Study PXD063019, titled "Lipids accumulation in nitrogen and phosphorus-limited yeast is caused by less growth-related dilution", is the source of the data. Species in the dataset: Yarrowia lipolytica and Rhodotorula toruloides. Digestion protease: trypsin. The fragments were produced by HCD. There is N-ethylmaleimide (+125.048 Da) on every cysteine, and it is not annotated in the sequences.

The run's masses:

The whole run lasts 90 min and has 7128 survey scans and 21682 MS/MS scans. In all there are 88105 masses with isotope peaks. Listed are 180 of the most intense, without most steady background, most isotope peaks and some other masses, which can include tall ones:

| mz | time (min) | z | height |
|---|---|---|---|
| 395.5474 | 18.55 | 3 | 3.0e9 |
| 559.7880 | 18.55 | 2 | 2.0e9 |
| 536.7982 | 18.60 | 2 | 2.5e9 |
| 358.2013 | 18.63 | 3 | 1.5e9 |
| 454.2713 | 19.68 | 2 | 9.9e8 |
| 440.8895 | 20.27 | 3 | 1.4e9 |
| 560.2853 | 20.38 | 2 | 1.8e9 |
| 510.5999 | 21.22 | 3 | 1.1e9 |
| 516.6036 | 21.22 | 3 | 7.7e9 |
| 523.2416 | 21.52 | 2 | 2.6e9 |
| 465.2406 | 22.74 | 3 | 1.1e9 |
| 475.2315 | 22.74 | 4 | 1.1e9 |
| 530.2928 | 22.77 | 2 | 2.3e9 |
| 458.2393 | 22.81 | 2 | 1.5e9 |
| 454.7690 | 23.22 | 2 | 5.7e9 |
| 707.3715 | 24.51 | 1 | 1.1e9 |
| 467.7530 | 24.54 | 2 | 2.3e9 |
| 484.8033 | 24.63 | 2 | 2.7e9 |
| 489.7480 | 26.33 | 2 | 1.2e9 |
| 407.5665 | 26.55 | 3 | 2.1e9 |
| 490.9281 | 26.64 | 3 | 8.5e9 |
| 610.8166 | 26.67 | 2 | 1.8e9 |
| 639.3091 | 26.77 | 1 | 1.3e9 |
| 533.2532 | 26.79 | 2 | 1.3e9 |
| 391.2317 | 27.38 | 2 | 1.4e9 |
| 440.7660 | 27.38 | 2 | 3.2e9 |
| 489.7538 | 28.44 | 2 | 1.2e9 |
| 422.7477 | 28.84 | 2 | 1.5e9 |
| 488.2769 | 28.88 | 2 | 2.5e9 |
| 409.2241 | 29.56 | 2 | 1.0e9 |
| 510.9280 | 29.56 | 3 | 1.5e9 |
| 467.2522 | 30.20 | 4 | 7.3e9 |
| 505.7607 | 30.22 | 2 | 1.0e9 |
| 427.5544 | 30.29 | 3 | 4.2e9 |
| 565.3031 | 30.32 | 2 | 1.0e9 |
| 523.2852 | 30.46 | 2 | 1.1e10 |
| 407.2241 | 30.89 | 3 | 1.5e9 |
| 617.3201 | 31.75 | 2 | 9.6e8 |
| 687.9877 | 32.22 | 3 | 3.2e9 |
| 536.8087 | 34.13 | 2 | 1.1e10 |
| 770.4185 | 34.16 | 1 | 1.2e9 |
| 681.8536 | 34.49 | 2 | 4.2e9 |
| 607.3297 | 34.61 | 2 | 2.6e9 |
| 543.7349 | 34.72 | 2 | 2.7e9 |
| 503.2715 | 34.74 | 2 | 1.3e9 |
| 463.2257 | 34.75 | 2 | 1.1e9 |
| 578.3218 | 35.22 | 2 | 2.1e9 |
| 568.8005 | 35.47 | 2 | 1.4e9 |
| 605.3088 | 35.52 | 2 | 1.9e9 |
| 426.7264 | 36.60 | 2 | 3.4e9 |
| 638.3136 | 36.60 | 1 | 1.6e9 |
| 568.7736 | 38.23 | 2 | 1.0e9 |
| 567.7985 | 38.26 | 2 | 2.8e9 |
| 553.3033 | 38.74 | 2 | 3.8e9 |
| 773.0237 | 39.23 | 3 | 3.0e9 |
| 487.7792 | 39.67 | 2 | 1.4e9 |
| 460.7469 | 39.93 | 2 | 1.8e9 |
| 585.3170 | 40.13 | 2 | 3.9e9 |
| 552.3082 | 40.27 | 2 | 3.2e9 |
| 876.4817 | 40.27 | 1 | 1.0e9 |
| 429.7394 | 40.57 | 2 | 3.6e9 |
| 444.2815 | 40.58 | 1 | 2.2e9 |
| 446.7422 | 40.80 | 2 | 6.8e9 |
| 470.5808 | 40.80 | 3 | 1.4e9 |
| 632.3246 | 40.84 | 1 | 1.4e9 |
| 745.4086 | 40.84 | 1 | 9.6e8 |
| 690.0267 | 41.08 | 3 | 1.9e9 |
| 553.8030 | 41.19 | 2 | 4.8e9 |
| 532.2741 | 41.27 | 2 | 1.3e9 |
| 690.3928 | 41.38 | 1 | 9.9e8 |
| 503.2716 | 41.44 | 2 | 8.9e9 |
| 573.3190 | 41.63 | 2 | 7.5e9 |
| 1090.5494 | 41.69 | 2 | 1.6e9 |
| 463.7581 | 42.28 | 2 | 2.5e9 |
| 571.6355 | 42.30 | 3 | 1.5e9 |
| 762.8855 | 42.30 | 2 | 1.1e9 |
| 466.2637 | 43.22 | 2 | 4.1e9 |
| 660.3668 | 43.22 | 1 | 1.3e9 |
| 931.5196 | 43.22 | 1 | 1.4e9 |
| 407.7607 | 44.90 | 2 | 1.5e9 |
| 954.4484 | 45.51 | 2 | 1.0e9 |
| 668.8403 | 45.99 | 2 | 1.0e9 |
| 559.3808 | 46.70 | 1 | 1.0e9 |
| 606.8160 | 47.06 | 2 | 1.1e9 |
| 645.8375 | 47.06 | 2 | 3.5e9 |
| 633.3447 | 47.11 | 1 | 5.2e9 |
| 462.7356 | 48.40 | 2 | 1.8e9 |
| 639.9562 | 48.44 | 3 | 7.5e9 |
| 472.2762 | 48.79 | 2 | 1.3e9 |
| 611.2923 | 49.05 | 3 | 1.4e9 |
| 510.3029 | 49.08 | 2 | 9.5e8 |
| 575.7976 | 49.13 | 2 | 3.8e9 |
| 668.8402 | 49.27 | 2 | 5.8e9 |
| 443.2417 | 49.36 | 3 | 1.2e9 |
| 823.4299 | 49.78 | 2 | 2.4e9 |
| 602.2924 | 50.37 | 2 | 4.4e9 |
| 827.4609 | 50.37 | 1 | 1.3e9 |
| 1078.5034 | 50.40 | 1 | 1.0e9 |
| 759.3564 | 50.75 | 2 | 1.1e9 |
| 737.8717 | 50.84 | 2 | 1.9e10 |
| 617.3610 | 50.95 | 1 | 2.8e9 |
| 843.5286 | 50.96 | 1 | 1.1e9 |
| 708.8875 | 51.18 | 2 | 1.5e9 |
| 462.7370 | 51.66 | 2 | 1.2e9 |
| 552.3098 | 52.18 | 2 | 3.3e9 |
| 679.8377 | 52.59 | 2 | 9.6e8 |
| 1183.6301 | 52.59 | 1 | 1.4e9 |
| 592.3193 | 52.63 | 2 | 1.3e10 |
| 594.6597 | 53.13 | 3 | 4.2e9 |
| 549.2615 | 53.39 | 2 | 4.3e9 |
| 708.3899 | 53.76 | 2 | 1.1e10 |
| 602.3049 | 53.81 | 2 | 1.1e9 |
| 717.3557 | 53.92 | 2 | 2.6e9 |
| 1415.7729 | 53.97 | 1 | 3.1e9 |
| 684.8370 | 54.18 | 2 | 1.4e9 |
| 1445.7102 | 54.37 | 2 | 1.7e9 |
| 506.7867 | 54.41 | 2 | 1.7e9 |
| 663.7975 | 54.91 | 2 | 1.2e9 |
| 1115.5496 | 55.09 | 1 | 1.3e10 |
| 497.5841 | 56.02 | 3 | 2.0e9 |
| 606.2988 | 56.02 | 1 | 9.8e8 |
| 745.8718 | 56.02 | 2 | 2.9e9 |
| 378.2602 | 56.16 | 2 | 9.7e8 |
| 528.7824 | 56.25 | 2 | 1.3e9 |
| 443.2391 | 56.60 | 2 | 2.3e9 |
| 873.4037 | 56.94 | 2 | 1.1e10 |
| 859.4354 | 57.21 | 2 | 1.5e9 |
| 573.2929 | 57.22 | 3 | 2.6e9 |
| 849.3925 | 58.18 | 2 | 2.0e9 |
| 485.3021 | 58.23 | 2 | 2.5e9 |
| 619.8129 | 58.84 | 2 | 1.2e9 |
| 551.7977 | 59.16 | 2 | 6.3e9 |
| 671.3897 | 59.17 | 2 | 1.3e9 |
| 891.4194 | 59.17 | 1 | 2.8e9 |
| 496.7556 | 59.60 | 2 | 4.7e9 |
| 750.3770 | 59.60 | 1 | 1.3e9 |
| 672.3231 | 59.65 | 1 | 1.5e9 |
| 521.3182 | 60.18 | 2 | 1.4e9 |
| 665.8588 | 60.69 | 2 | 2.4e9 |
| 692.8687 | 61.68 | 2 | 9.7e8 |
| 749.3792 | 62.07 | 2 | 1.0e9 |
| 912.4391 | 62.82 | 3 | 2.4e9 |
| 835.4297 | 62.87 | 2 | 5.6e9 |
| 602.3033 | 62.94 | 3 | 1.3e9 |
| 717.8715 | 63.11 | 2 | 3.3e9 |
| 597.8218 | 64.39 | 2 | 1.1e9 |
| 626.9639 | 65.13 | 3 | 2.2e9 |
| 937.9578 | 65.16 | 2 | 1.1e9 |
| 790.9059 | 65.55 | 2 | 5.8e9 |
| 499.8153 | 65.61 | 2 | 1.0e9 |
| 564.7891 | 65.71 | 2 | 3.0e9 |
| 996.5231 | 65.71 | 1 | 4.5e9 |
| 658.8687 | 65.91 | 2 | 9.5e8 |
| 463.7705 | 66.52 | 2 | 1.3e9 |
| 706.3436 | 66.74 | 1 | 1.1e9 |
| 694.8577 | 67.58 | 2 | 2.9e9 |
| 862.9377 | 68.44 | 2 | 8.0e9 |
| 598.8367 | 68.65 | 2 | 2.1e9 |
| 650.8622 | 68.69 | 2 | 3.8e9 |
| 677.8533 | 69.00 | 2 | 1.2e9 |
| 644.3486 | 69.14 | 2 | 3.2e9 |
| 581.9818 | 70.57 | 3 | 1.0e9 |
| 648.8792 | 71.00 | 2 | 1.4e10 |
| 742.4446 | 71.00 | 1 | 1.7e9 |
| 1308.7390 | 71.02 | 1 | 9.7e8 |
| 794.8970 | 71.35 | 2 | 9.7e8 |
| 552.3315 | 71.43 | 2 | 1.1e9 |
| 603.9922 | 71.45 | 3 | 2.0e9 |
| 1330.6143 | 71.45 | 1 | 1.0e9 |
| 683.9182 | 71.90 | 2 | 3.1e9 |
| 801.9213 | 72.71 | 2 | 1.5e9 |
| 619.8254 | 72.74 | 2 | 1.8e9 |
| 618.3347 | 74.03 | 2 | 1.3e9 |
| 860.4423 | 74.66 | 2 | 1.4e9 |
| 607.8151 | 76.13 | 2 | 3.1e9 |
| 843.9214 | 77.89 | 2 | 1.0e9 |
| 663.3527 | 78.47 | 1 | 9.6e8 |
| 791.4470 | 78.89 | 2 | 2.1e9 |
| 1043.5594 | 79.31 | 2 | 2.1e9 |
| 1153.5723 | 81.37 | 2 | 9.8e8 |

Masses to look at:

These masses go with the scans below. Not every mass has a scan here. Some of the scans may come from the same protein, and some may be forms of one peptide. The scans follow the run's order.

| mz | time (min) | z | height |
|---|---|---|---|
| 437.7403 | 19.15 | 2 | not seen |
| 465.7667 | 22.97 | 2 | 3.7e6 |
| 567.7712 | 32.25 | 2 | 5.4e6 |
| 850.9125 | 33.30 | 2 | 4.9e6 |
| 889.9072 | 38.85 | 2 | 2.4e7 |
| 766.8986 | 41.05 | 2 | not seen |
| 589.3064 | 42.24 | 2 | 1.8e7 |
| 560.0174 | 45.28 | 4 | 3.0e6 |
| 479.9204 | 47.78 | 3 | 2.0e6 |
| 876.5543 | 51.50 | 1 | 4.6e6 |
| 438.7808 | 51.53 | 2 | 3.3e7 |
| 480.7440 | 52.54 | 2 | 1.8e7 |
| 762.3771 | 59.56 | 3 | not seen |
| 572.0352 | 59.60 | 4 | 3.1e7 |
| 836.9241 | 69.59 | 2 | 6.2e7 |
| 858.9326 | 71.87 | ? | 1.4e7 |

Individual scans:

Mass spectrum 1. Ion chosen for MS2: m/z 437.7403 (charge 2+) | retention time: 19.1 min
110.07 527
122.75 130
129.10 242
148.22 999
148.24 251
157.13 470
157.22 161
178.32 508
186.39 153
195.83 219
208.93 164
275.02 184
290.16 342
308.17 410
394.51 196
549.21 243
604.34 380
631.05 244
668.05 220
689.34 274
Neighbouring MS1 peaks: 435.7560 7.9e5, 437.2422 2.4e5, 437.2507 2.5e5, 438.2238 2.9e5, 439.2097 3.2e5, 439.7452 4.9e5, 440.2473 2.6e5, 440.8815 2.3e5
Top hit: unknown

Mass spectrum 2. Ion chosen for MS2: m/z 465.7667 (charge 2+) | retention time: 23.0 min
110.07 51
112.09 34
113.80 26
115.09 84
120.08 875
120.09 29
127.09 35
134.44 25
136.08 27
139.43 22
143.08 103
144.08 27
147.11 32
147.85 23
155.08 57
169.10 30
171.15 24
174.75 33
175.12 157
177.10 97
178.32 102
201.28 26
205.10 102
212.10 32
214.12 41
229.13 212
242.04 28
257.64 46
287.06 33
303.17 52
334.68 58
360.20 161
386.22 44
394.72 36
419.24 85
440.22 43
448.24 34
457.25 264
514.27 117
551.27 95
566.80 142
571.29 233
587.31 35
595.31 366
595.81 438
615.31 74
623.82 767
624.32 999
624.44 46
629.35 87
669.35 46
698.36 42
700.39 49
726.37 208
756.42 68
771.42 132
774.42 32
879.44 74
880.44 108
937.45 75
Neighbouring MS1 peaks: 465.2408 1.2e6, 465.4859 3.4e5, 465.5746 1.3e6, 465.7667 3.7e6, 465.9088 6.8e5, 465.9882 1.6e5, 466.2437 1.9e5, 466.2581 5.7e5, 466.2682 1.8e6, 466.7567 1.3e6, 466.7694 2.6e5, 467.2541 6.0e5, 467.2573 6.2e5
Top hit: unknown
Seems to contain ions of: FGGPRPGGPGGPGGAR (3+, m/z 465.24): y1 175.12, b2 205.10, y4 360.20, y5 457.25, y6 514.27, y7 571.29, b7 669.35, b8 726.37, y11 879.44, b10 880.44

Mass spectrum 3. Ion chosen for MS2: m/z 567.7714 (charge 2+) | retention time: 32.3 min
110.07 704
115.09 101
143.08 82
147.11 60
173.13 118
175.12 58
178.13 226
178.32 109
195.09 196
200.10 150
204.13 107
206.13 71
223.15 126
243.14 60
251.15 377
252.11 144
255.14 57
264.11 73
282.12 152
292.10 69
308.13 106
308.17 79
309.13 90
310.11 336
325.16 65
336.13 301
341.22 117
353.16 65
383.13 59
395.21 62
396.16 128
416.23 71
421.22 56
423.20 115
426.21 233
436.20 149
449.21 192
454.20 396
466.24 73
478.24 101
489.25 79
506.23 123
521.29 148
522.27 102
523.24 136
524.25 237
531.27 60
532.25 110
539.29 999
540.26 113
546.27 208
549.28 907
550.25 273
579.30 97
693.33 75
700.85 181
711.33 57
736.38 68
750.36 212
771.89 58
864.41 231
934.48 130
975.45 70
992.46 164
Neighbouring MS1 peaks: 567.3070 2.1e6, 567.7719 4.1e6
Top hit: AAGANGFGPGMGK
Estimated probability: 0.99
Source protein: BY PROTMAP: gi|647399240|emb|CDR43805.1| RHTO0S08e06018g1_1 [Rhodosporidium toruloides] (FGENESH: predicted gene_5.502, A0A0K3CIN7)
Assignments:
- y9, 864.41
- y8, 750.36
- y6, 546.27
- y11, 992.46
- b3, 200.10
- y12++, 532.25
- y2, 204.13
- a2, 115.09
- b2, 143.08
- y5, 489.25
- y7, 693.33
- y11-NH3, 975.45
- y1, 147.11

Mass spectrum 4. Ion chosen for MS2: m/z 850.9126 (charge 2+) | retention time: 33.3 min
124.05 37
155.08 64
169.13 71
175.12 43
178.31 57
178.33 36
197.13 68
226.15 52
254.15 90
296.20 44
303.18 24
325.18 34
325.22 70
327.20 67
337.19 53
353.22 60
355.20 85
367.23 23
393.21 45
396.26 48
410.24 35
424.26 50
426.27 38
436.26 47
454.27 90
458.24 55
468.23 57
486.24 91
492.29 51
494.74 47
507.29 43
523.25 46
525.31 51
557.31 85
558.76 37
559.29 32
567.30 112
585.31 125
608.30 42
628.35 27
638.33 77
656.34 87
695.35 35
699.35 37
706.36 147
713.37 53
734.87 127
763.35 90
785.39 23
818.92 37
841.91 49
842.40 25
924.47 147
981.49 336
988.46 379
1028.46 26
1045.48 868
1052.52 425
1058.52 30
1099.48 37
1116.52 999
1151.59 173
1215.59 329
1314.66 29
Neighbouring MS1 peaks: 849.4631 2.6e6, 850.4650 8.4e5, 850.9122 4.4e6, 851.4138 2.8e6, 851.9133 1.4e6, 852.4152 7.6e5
Top hit: MTGPVVAGPQGM[Oxidation]QQQR
Estimated probability: 0.99
Source protein: BY PROTMAP: gi|647399240|emb|CDR43805.1| RHTO0S08e06018g1_1 [Rhodosporidium toruloides] (FGENESH: predicted gene_5.502, A0A0K3CIN7)
Assignments:
- y10, 1116.52
- y9, 1045.48
- y10-CH4SO, 1052.52
- y8, 988.46
- y9-CH4SO, 981.49
- y11, 1215.59
- y11-CH4SO, 1151.59
- y8-CH4SO, 924.47
- y13++, 706.36
- y14++, 734.87
- b6, 585.31
- b6-H2O, 567.30
- b5, 486.24
- y6, 763.35
- internal-GPV, 254.15
- b7, 656.34
- internal-TGPV, 355.20
- b7-H2O, 638.33
- internal-PV-CO, 169.13
- internal-PV, 197.13
- internal-VVAG, 327.20
- internal-GP, 155.08
- internal-GPVV, 353.22
- b5-H2O, 468.23
- a5, 458.24
- b8, 713.37
- internal-PVVAG, 424.26
- precursor-H2O++, 841.91
- y8++, 494.74
- y9++, 523.25
- internal-PVV, 296.20
- y1, 175.12
- y11++, 608.30
- precursor-CH4SO++, 818.92
- y10++, 558.76
- y6-CH4SO, 699.35
- b8-H2O, 695.35
- y4, 559.29
- y12, 1314.66
- a7, 628.35
- y9-NH3, 1028.46
- precursor-NH3++, 842.40
- y2, 303.18
- y15++, 785.39
- internal-PVVA, 367.23

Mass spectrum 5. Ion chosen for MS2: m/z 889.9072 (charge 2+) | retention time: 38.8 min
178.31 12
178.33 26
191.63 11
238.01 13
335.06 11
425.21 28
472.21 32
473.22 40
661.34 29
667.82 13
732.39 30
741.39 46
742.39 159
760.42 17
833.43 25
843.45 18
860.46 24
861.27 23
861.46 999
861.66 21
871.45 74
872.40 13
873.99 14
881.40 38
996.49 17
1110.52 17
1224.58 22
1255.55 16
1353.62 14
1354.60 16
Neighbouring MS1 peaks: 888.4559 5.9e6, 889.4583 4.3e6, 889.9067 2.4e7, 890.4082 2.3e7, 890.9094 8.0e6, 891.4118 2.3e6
Top hit: [Gln->pyro-Glu]-QSVQENNYTAHVYSR
Estimated probability: 0.90
Source protein: Synaptobrevin homolog YKT6 (Rt10032_c07g3164, A0A511KFJ4)
Assignments:
- precursor-NH3++, 881.40
- y6, 732.39
- y5, 661.34
- y3, 425.21
- y7, 833.43
- y10, 1224.58
- y9, 1110.52
- y8, 996.49
- b11, 1255.55
- b12, 1354.60
- y11, 1353.62

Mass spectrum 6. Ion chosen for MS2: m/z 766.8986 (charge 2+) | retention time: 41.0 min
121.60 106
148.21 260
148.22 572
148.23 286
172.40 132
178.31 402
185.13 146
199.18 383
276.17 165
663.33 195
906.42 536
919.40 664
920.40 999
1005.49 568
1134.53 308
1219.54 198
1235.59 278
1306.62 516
Top hit: LLATEVDQSSNVTR
Estimated probability: 0.99
Source protein: DNA-directed RNA polymerases I and III subunit RPAC1 (FGENESH: predicted gene_13.171, A0A0K3CPU6)
Assignments:
- y9, 1005.49
- y8, 906.42
- y12, 1306.62
- a2, 199.18
- y10, 1134.53
- y11, 1235.59
- y6, 663.33
- y2, 276.17
- internal-LA, 185.13

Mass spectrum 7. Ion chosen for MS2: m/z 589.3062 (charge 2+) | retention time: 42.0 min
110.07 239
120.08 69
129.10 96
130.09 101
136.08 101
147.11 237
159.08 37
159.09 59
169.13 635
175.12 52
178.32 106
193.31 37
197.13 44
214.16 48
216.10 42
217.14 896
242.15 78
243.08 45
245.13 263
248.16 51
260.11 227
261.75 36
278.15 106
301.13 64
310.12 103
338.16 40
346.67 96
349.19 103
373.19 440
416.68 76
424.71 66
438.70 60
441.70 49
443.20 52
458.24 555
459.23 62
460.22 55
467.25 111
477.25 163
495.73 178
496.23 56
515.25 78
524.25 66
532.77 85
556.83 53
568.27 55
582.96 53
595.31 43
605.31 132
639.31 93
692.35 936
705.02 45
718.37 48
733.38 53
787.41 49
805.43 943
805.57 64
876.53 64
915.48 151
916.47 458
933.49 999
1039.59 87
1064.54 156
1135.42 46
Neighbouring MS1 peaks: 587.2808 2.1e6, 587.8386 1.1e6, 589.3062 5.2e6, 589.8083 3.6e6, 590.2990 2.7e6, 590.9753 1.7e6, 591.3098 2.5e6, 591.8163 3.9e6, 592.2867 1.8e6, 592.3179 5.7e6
Top hit: LMQLSQQAMK
Estimated probability: 0.99
Source protein: RHTO0S02e12552g1_1 (RHTO0S_02e12552g, A0A061AJD5)
Assignments:
- y8, 933.49
- y7, 805.43
- y6, 692.35
- a2, 217.14
- y8-H2O++, 458.24
- y8-NH3, 916.47
- b3, 373.19
- b2, 245.13
- y1, 147.11
- internal-MQ, 260.11
- y4, 477.25
- y9, 1064.54
- y8-H2O, 915.48
- y5, 605.31
- y8++, 467.25
- y2, 278.15
- y3, 349.19
- y1-NH3, 130.09
- y1-H2O, 129.10
- y6++, 346.67
- y9++, 532.77
- internal-QL, 242.15
- y9-NH3++, 524.25
- y4-NH3, 460.22
- y7-H2O, 787.41
- internal-QL-CO, 214.16
- internal-SQ, 216.10
- y6-NH3++, 338.16

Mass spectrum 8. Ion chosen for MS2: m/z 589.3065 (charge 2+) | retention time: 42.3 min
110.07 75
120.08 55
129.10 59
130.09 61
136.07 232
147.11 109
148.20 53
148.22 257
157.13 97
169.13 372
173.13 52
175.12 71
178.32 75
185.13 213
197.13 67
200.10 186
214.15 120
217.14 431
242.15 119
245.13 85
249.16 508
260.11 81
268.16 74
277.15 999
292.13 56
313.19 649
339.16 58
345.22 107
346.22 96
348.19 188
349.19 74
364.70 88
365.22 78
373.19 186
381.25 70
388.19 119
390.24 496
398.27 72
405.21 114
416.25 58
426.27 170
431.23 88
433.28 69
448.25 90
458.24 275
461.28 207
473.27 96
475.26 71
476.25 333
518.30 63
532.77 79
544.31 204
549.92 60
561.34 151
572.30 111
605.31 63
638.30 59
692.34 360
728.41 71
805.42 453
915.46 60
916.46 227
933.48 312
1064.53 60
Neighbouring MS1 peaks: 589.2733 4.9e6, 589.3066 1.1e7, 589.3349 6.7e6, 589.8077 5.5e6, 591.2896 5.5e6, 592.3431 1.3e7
Same precursor as scan 7 and at about the same time. Shared peaks include that scan's y1, y3, y5, y6, y7, y8, y9 and y9++.
Top hit: LMQLSQQAMK
Estimated probability: 0.99
Source protein: RHTO0S02e12552g1_1 (RHTO0S_02e12552g, A0A061AJD5)
Assignments:
- y7, 805.42
- a2, 217.14
- y6, 692.34
- y8, 933.48
- y8-H2O++, 458.24
- y8-NH3, 916.46
- b3, 373.19
- y1, 147.11
- b2, 245.13
- y9++, 532.77
- y3, 349.19
- y5, 605.31
- y1-NH3, 130.09
- y9, 1064.53
- y1-H2O, 129.10

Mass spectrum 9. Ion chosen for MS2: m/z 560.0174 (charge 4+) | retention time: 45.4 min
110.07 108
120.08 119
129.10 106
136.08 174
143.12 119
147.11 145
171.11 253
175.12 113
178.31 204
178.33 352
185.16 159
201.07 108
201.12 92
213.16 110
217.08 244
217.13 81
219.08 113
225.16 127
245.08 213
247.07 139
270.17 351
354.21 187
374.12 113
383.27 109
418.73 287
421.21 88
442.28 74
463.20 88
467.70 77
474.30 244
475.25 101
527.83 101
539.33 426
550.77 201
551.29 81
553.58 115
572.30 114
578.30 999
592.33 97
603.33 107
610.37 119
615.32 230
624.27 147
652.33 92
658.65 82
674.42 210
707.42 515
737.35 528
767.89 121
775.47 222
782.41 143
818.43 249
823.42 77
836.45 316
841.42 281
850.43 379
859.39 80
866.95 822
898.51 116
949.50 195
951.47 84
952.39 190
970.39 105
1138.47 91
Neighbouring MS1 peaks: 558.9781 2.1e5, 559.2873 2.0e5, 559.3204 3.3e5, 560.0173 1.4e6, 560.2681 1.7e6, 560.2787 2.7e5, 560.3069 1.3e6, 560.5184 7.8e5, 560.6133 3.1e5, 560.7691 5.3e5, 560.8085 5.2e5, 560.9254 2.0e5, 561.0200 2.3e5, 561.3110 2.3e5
Top hit: MDEEPTEEAHGHVTSISVLR
Estimated probability: 0.90
Source protein: RHTO0S02e12552g1_1 (RHTO0S_02e12552g, A0A061AJD5)
Assignments:
- y16+++, 578.30
- y16++, 866.95
- y15++, 818.43
- y4, 474.30
- y7, 775.47
- y6, 674.42
- b2, 247.07
- y1, 175.12
- internal-DEE, 374.12
- a2, 219.08
- Imm-H, 110.07
- y11++, 603.33

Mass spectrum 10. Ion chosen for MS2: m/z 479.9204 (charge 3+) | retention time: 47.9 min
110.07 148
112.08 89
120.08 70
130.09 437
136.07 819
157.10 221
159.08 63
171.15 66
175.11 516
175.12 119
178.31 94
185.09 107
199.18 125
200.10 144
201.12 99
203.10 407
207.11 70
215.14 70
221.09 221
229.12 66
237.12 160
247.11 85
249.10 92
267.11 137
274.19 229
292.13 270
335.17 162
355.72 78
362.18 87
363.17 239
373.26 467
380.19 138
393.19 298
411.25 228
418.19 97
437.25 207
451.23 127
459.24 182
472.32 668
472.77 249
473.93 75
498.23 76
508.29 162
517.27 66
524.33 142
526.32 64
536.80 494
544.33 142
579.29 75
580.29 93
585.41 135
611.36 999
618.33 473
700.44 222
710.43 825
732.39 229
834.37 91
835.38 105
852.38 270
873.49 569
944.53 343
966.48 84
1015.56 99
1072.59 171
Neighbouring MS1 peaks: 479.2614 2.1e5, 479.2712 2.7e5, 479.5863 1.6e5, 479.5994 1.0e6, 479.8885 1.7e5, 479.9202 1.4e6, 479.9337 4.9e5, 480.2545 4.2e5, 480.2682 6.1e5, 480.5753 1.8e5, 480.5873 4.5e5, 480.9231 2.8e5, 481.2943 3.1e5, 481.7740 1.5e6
Top hit: TTYGAAYVSLHVR
Estimated probability: 0.99
Source protein: RHTO0S02e12552g1_1 (RHTO0S_02e12552g, A0A061AJD5)
Assignments:
- y5, 611.36
- y6, 710.43
- Imm-Y, 136.07
- y7, 873.49
- a2, 175.11
- y10++, 536.80
- y11++, 618.33
- b2, 203.10
- y8, 944.53
- internal-YGA, 292.13
- y8++, 472.77
- internal-YGAA, 363.17
- y2, 274.19
- y3, 411.25
- internal-YG, 221.09
- y7++, 437.25
- y10, 1072.59
- y9++, 508.29
- Imm-H, 110.07
- internal-GAA, 200.10
- y4, 524.33
- y1, 175.12
- b2-H2O, 185.09
- internal-SL, 201.12
- y9, 1015.56
- y6++, 355.72

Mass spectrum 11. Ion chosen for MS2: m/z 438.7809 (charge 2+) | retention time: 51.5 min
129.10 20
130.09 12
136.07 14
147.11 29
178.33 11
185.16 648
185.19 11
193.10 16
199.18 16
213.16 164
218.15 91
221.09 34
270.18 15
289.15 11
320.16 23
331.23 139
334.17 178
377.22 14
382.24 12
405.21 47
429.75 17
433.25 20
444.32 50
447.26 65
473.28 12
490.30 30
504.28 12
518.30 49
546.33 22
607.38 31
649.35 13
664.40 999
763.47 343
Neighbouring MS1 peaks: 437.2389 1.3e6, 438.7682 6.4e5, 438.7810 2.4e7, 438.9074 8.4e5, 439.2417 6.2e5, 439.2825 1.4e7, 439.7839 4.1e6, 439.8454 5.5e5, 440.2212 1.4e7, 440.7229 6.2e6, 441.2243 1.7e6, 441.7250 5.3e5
Top hit: IVGYILAK
Estimated probability: 0.99
Source protein: RHTO0S02e12552g1_1 (RHTO0S_02e12552g, A0A061AJD5)
Assignments:
- y6, 664.40
- a2, 185.16
- y7, 763.47
- internal-GYI, 334.17
- b2, 213.16
- y3, 331.23
- y2, 218.15
- internal-GYIL, 447.26
- y4, 444.32
- internal-GY, 221.09
- y5, 607.38
- y1, 147.11
- internal-VGY, 320.16
- b5, 546.33
- y1-H2O, 129.10
- b4, 433.25
- internal-GY-CO, 193.10
- b3, 270.18
- Imm-Y, 136.07
- y7++, 382.24
- y1-NH3, 130.09

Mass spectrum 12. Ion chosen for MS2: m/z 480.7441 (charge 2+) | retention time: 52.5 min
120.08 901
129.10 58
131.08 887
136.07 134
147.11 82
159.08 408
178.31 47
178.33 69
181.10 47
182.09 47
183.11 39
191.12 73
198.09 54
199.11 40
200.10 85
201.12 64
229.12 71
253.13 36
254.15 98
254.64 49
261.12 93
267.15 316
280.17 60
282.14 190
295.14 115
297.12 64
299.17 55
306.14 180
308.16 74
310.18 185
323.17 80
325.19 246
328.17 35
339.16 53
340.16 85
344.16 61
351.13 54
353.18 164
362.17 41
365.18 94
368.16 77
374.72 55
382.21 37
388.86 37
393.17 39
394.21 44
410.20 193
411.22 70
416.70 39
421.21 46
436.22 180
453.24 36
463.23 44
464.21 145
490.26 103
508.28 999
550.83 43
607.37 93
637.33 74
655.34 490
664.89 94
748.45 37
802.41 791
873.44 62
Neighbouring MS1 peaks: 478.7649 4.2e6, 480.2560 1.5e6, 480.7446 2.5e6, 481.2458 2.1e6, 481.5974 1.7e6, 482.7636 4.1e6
Top hit: SAFFPTYK
Estimated probability: 0.99
Source protein: Armadillo-type fold (FGENESH: predicted gene_17.100, A0A0K3CVP4)
Assignments:
- y4, 508.28
- Imm-F, 120.08
- a2, 131.08
- y6, 802.41
- y5, 655.34
- b2, 159.08
- internal-FF-CO, 267.15
- y2, 310.18
- b3, 306.14
- Imm-Y, 136.07
- internal-FF, 295.14
- y4-H2O, 490.26
- y1, 147.11
- y5-H2O, 637.33
- y3, 411.22
- y7, 873.44
- internal-PTY-H2O, 344.16
- y1-H2O, 129.10
- y4++, 254.64
- internal-PT-H2O, 181.10
- internal-AFFP, 463.23
- internal-PTY, 362.17
- internal-PT, 199.11
- y5++, 328.17

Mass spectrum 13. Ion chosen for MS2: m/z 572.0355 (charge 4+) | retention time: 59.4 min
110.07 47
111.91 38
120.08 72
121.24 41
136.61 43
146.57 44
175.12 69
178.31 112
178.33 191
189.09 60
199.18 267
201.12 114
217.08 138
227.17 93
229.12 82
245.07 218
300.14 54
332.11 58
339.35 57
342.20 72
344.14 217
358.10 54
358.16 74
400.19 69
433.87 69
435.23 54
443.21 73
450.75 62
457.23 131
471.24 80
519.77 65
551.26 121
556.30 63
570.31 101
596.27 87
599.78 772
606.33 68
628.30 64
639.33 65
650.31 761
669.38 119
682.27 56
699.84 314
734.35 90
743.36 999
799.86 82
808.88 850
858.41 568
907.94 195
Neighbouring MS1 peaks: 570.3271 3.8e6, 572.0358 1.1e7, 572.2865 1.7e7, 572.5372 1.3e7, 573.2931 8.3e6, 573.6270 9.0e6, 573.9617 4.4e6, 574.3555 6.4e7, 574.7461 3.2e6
Top hit: ILDEVVMSVTPPRHDEYER
Estimated probability: 0.99
Source protein: DNA-directed RNA polymerases I and III subunit RPAC1 (FGENESH: predicted gene_13.171, A0A0K3CPU6)
Assignments:
- y12++, 743.36
- y13++, 808.88
- y9++, 599.78
- y10++, 650.31
- y14++, 858.41
- y11++, 699.84
- a2, 199.18
- internal-DE, 245.07
- internal-DEV, 344.14
- y15++, 907.94
- internal-DE-CO, 217.08
- internal-LDEV, 457.23
- y8++, 551.26
- b6, 669.38
- internal-VT, 201.12
- b5, 570.31
- b2, 227.17
- y12-H2O++, 734.35
- y4, 596.27
- internal-LD, 229.12
- y13-H2O++, 799.86
- b4, 471.24
- internal-LDE, 358.16
- internal-DEVV, 443.21
- b3, 342.20
- y1, 175.12
- y9+++, 400.19
- y10+++, 433.87
- Imm-H, 110.07

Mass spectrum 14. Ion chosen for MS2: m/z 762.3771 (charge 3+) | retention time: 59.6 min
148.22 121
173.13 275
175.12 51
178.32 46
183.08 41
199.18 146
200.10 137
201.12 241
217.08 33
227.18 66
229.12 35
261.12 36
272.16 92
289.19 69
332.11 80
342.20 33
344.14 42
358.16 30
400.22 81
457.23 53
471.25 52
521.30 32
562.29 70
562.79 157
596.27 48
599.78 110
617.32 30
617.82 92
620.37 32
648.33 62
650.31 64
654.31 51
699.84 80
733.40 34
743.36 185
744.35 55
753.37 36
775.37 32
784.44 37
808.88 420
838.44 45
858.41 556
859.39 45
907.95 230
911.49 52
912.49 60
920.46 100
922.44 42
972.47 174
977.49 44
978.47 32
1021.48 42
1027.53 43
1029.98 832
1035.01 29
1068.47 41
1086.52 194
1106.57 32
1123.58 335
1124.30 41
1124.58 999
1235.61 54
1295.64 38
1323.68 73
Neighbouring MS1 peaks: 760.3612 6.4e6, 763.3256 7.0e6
Same neutral mass as scan 13, at another charge and at about the same time. The peaks in common include that scan's y4, y9++, y10++, y11++, y12++, y13++, y14++ and y15++.
Top hit: ILDEVVMSVTPPRHDEYER
Estimated probability: 0.99
Source protein: DNA-directed RNA polymerases I and III subunit RPAC1 (FGENESH: predicted gene_13.171, A0A0K3CPU6)
Assignments:
- y17++, 1029.98
- y14++, 858.41
- y13++, 808.88
- internal-VT-CO, 173.13
- internal-VT, 201.12
- y15++, 907.95
- y18++, 1086.52
- y12++, 743.36
- y16++, 972.47
- a2, 199.18
- y9++, 599.78
- y11++, 699.84
- b2, 227.18
- y10++, 650.31
- internal-LDEV, 457.23
- b4, 471.25
- y1, 175.12
- y4, 596.27
- internal-DEV, 344.14
- internal-LD, 229.12
- b3, 342.20
- internal-LDE, 358.16

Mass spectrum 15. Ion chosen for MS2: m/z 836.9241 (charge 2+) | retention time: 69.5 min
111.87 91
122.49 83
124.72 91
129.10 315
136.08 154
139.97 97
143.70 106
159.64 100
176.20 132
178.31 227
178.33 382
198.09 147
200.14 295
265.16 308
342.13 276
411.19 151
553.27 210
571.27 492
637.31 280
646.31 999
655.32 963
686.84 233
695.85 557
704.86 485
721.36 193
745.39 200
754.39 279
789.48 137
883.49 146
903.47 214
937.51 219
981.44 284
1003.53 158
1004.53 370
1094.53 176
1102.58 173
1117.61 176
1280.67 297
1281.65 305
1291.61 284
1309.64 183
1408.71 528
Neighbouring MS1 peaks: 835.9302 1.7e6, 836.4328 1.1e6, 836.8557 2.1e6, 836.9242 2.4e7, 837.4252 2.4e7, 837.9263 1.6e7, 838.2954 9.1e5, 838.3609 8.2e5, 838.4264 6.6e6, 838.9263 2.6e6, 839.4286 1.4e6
Top hit: KTPDEPPTDLNTVVF
Estimated probability: 0.90
Source protein: DNA-directed RNA polymerases I and III subunit RPAC1 (FGENESH: predicted gene_13.171, A0A0K3CPU6)
Assignments:
- b12-H2O++, 646.31
- b12++, 655.32
- b13-H2O++, 695.85
- b13, 1408.71
- b5, 571.27
- b13++, 704.86
- y2, 265.16
- b9, 981.44
- b12-H2O, 1291.61
- b14++, 754.39
- internal-PDE, 342.13
- b5-H2O, 553.27
- b14-H2O++, 745.39
- b12, 1309.64
- b10, 1094.53
- y10, 1102.58
- internal-PPTD, 411.19

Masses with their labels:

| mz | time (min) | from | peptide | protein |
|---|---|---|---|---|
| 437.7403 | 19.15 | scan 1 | not assigned | - |
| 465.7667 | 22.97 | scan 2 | not assigned | - |
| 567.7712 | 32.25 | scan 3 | AAGANGFGPGMGK | BY PROTMAP: gi|647399240|emb|CDR43805.1| RHTO0S08e06018g1_1 [Rhodosporidium toruloides] (A0A0K3CIN7) |
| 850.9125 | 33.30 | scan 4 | MTGPVVAGPQGM[Oxidation]QQQR | BY PROTMAP: gi|647399240|emb|CDR43805.1| RHTO0S08e06018g1_1 [Rhodosporidium toruloides] (A0A0K3CIN7) |
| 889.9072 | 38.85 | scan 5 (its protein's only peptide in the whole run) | [Gln->pyro-Glu]-QSVQENNYTAHVYSR | Synaptobrevin homolog YKT6 (A0A511KFJ4) (rests on one peptide) |
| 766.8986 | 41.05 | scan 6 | LLATEVDQSSNVTR | DNA-directed RNA polymerases I and III subunit RPAC1 (A0A0K3CPU6) |
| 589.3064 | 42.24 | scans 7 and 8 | LMQLSQQAMK | RHTO0S02e12552g1_1 (A0A061AJD5) |
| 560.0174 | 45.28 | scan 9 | MDEEPTEEAHGHVTSISVLR | RHTO0S02e12552g1_1 (A0A061AJD5) |
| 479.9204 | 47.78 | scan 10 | TTYGAAYVSLHVR | RHTO0S02e12552g1_1 (A0A061AJD5) |
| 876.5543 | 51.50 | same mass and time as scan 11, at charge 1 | IVGYILAK | RHTO0S02e12552g1_1 (A0A061AJD5) |
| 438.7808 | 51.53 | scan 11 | IVGYILAK | RHTO0S02e12552g1_1 (A0A061AJD5) |
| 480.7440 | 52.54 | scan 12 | SAFFPTYK | Armadillo-type fold (A0A0K3CVP4) |
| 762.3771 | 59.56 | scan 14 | ILDEVVMSVTPPRHDEYER | DNA-directed RNA polymerases I and III subunit RPAC1 (A0A0K3CPU6) |
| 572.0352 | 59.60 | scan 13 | ILDEVVMSVTPPRHDEYER | DNA-directed RNA polymerases I and III subunit RPAC1 (A0A0K3CPU6) |
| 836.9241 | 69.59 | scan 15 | KTPDEPPTDLNTVVF | DNA-directed RNA polymerases I and III subunit RPAC1 (A0A0K3CPU6) |
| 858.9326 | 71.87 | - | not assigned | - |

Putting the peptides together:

- Scans 3 and 4: 2 peptides of BY PROTMAP: gi|647399240|emb|CDR43805.1| RHTO0S08e06018g1_1 [Rhodosporidium toruloides] (FGENESH: predicted gene_5.502, A0A0K3CIN7). These scans cover residues 416-428 and 526-541 of its 867 residues.
- Scans 6, 13, 14 and 15: 3 peptides of DNA-directed RNA polymerases I and III subunit RPAC1 (FGENESH: predicted gene_13.171, A0A0K3CPU6). These scans cover residues 163-177, 708-721 and 749-767 of its 797 residues.
- Scans 7, 8, 9, 10 and 11: 4 peptides of RHTO0S02e12552g1_1 (RHTO0S_02e12552g, A0A061AJD5). These scans cover residues 52-79 and 90-112 of its 152 residues.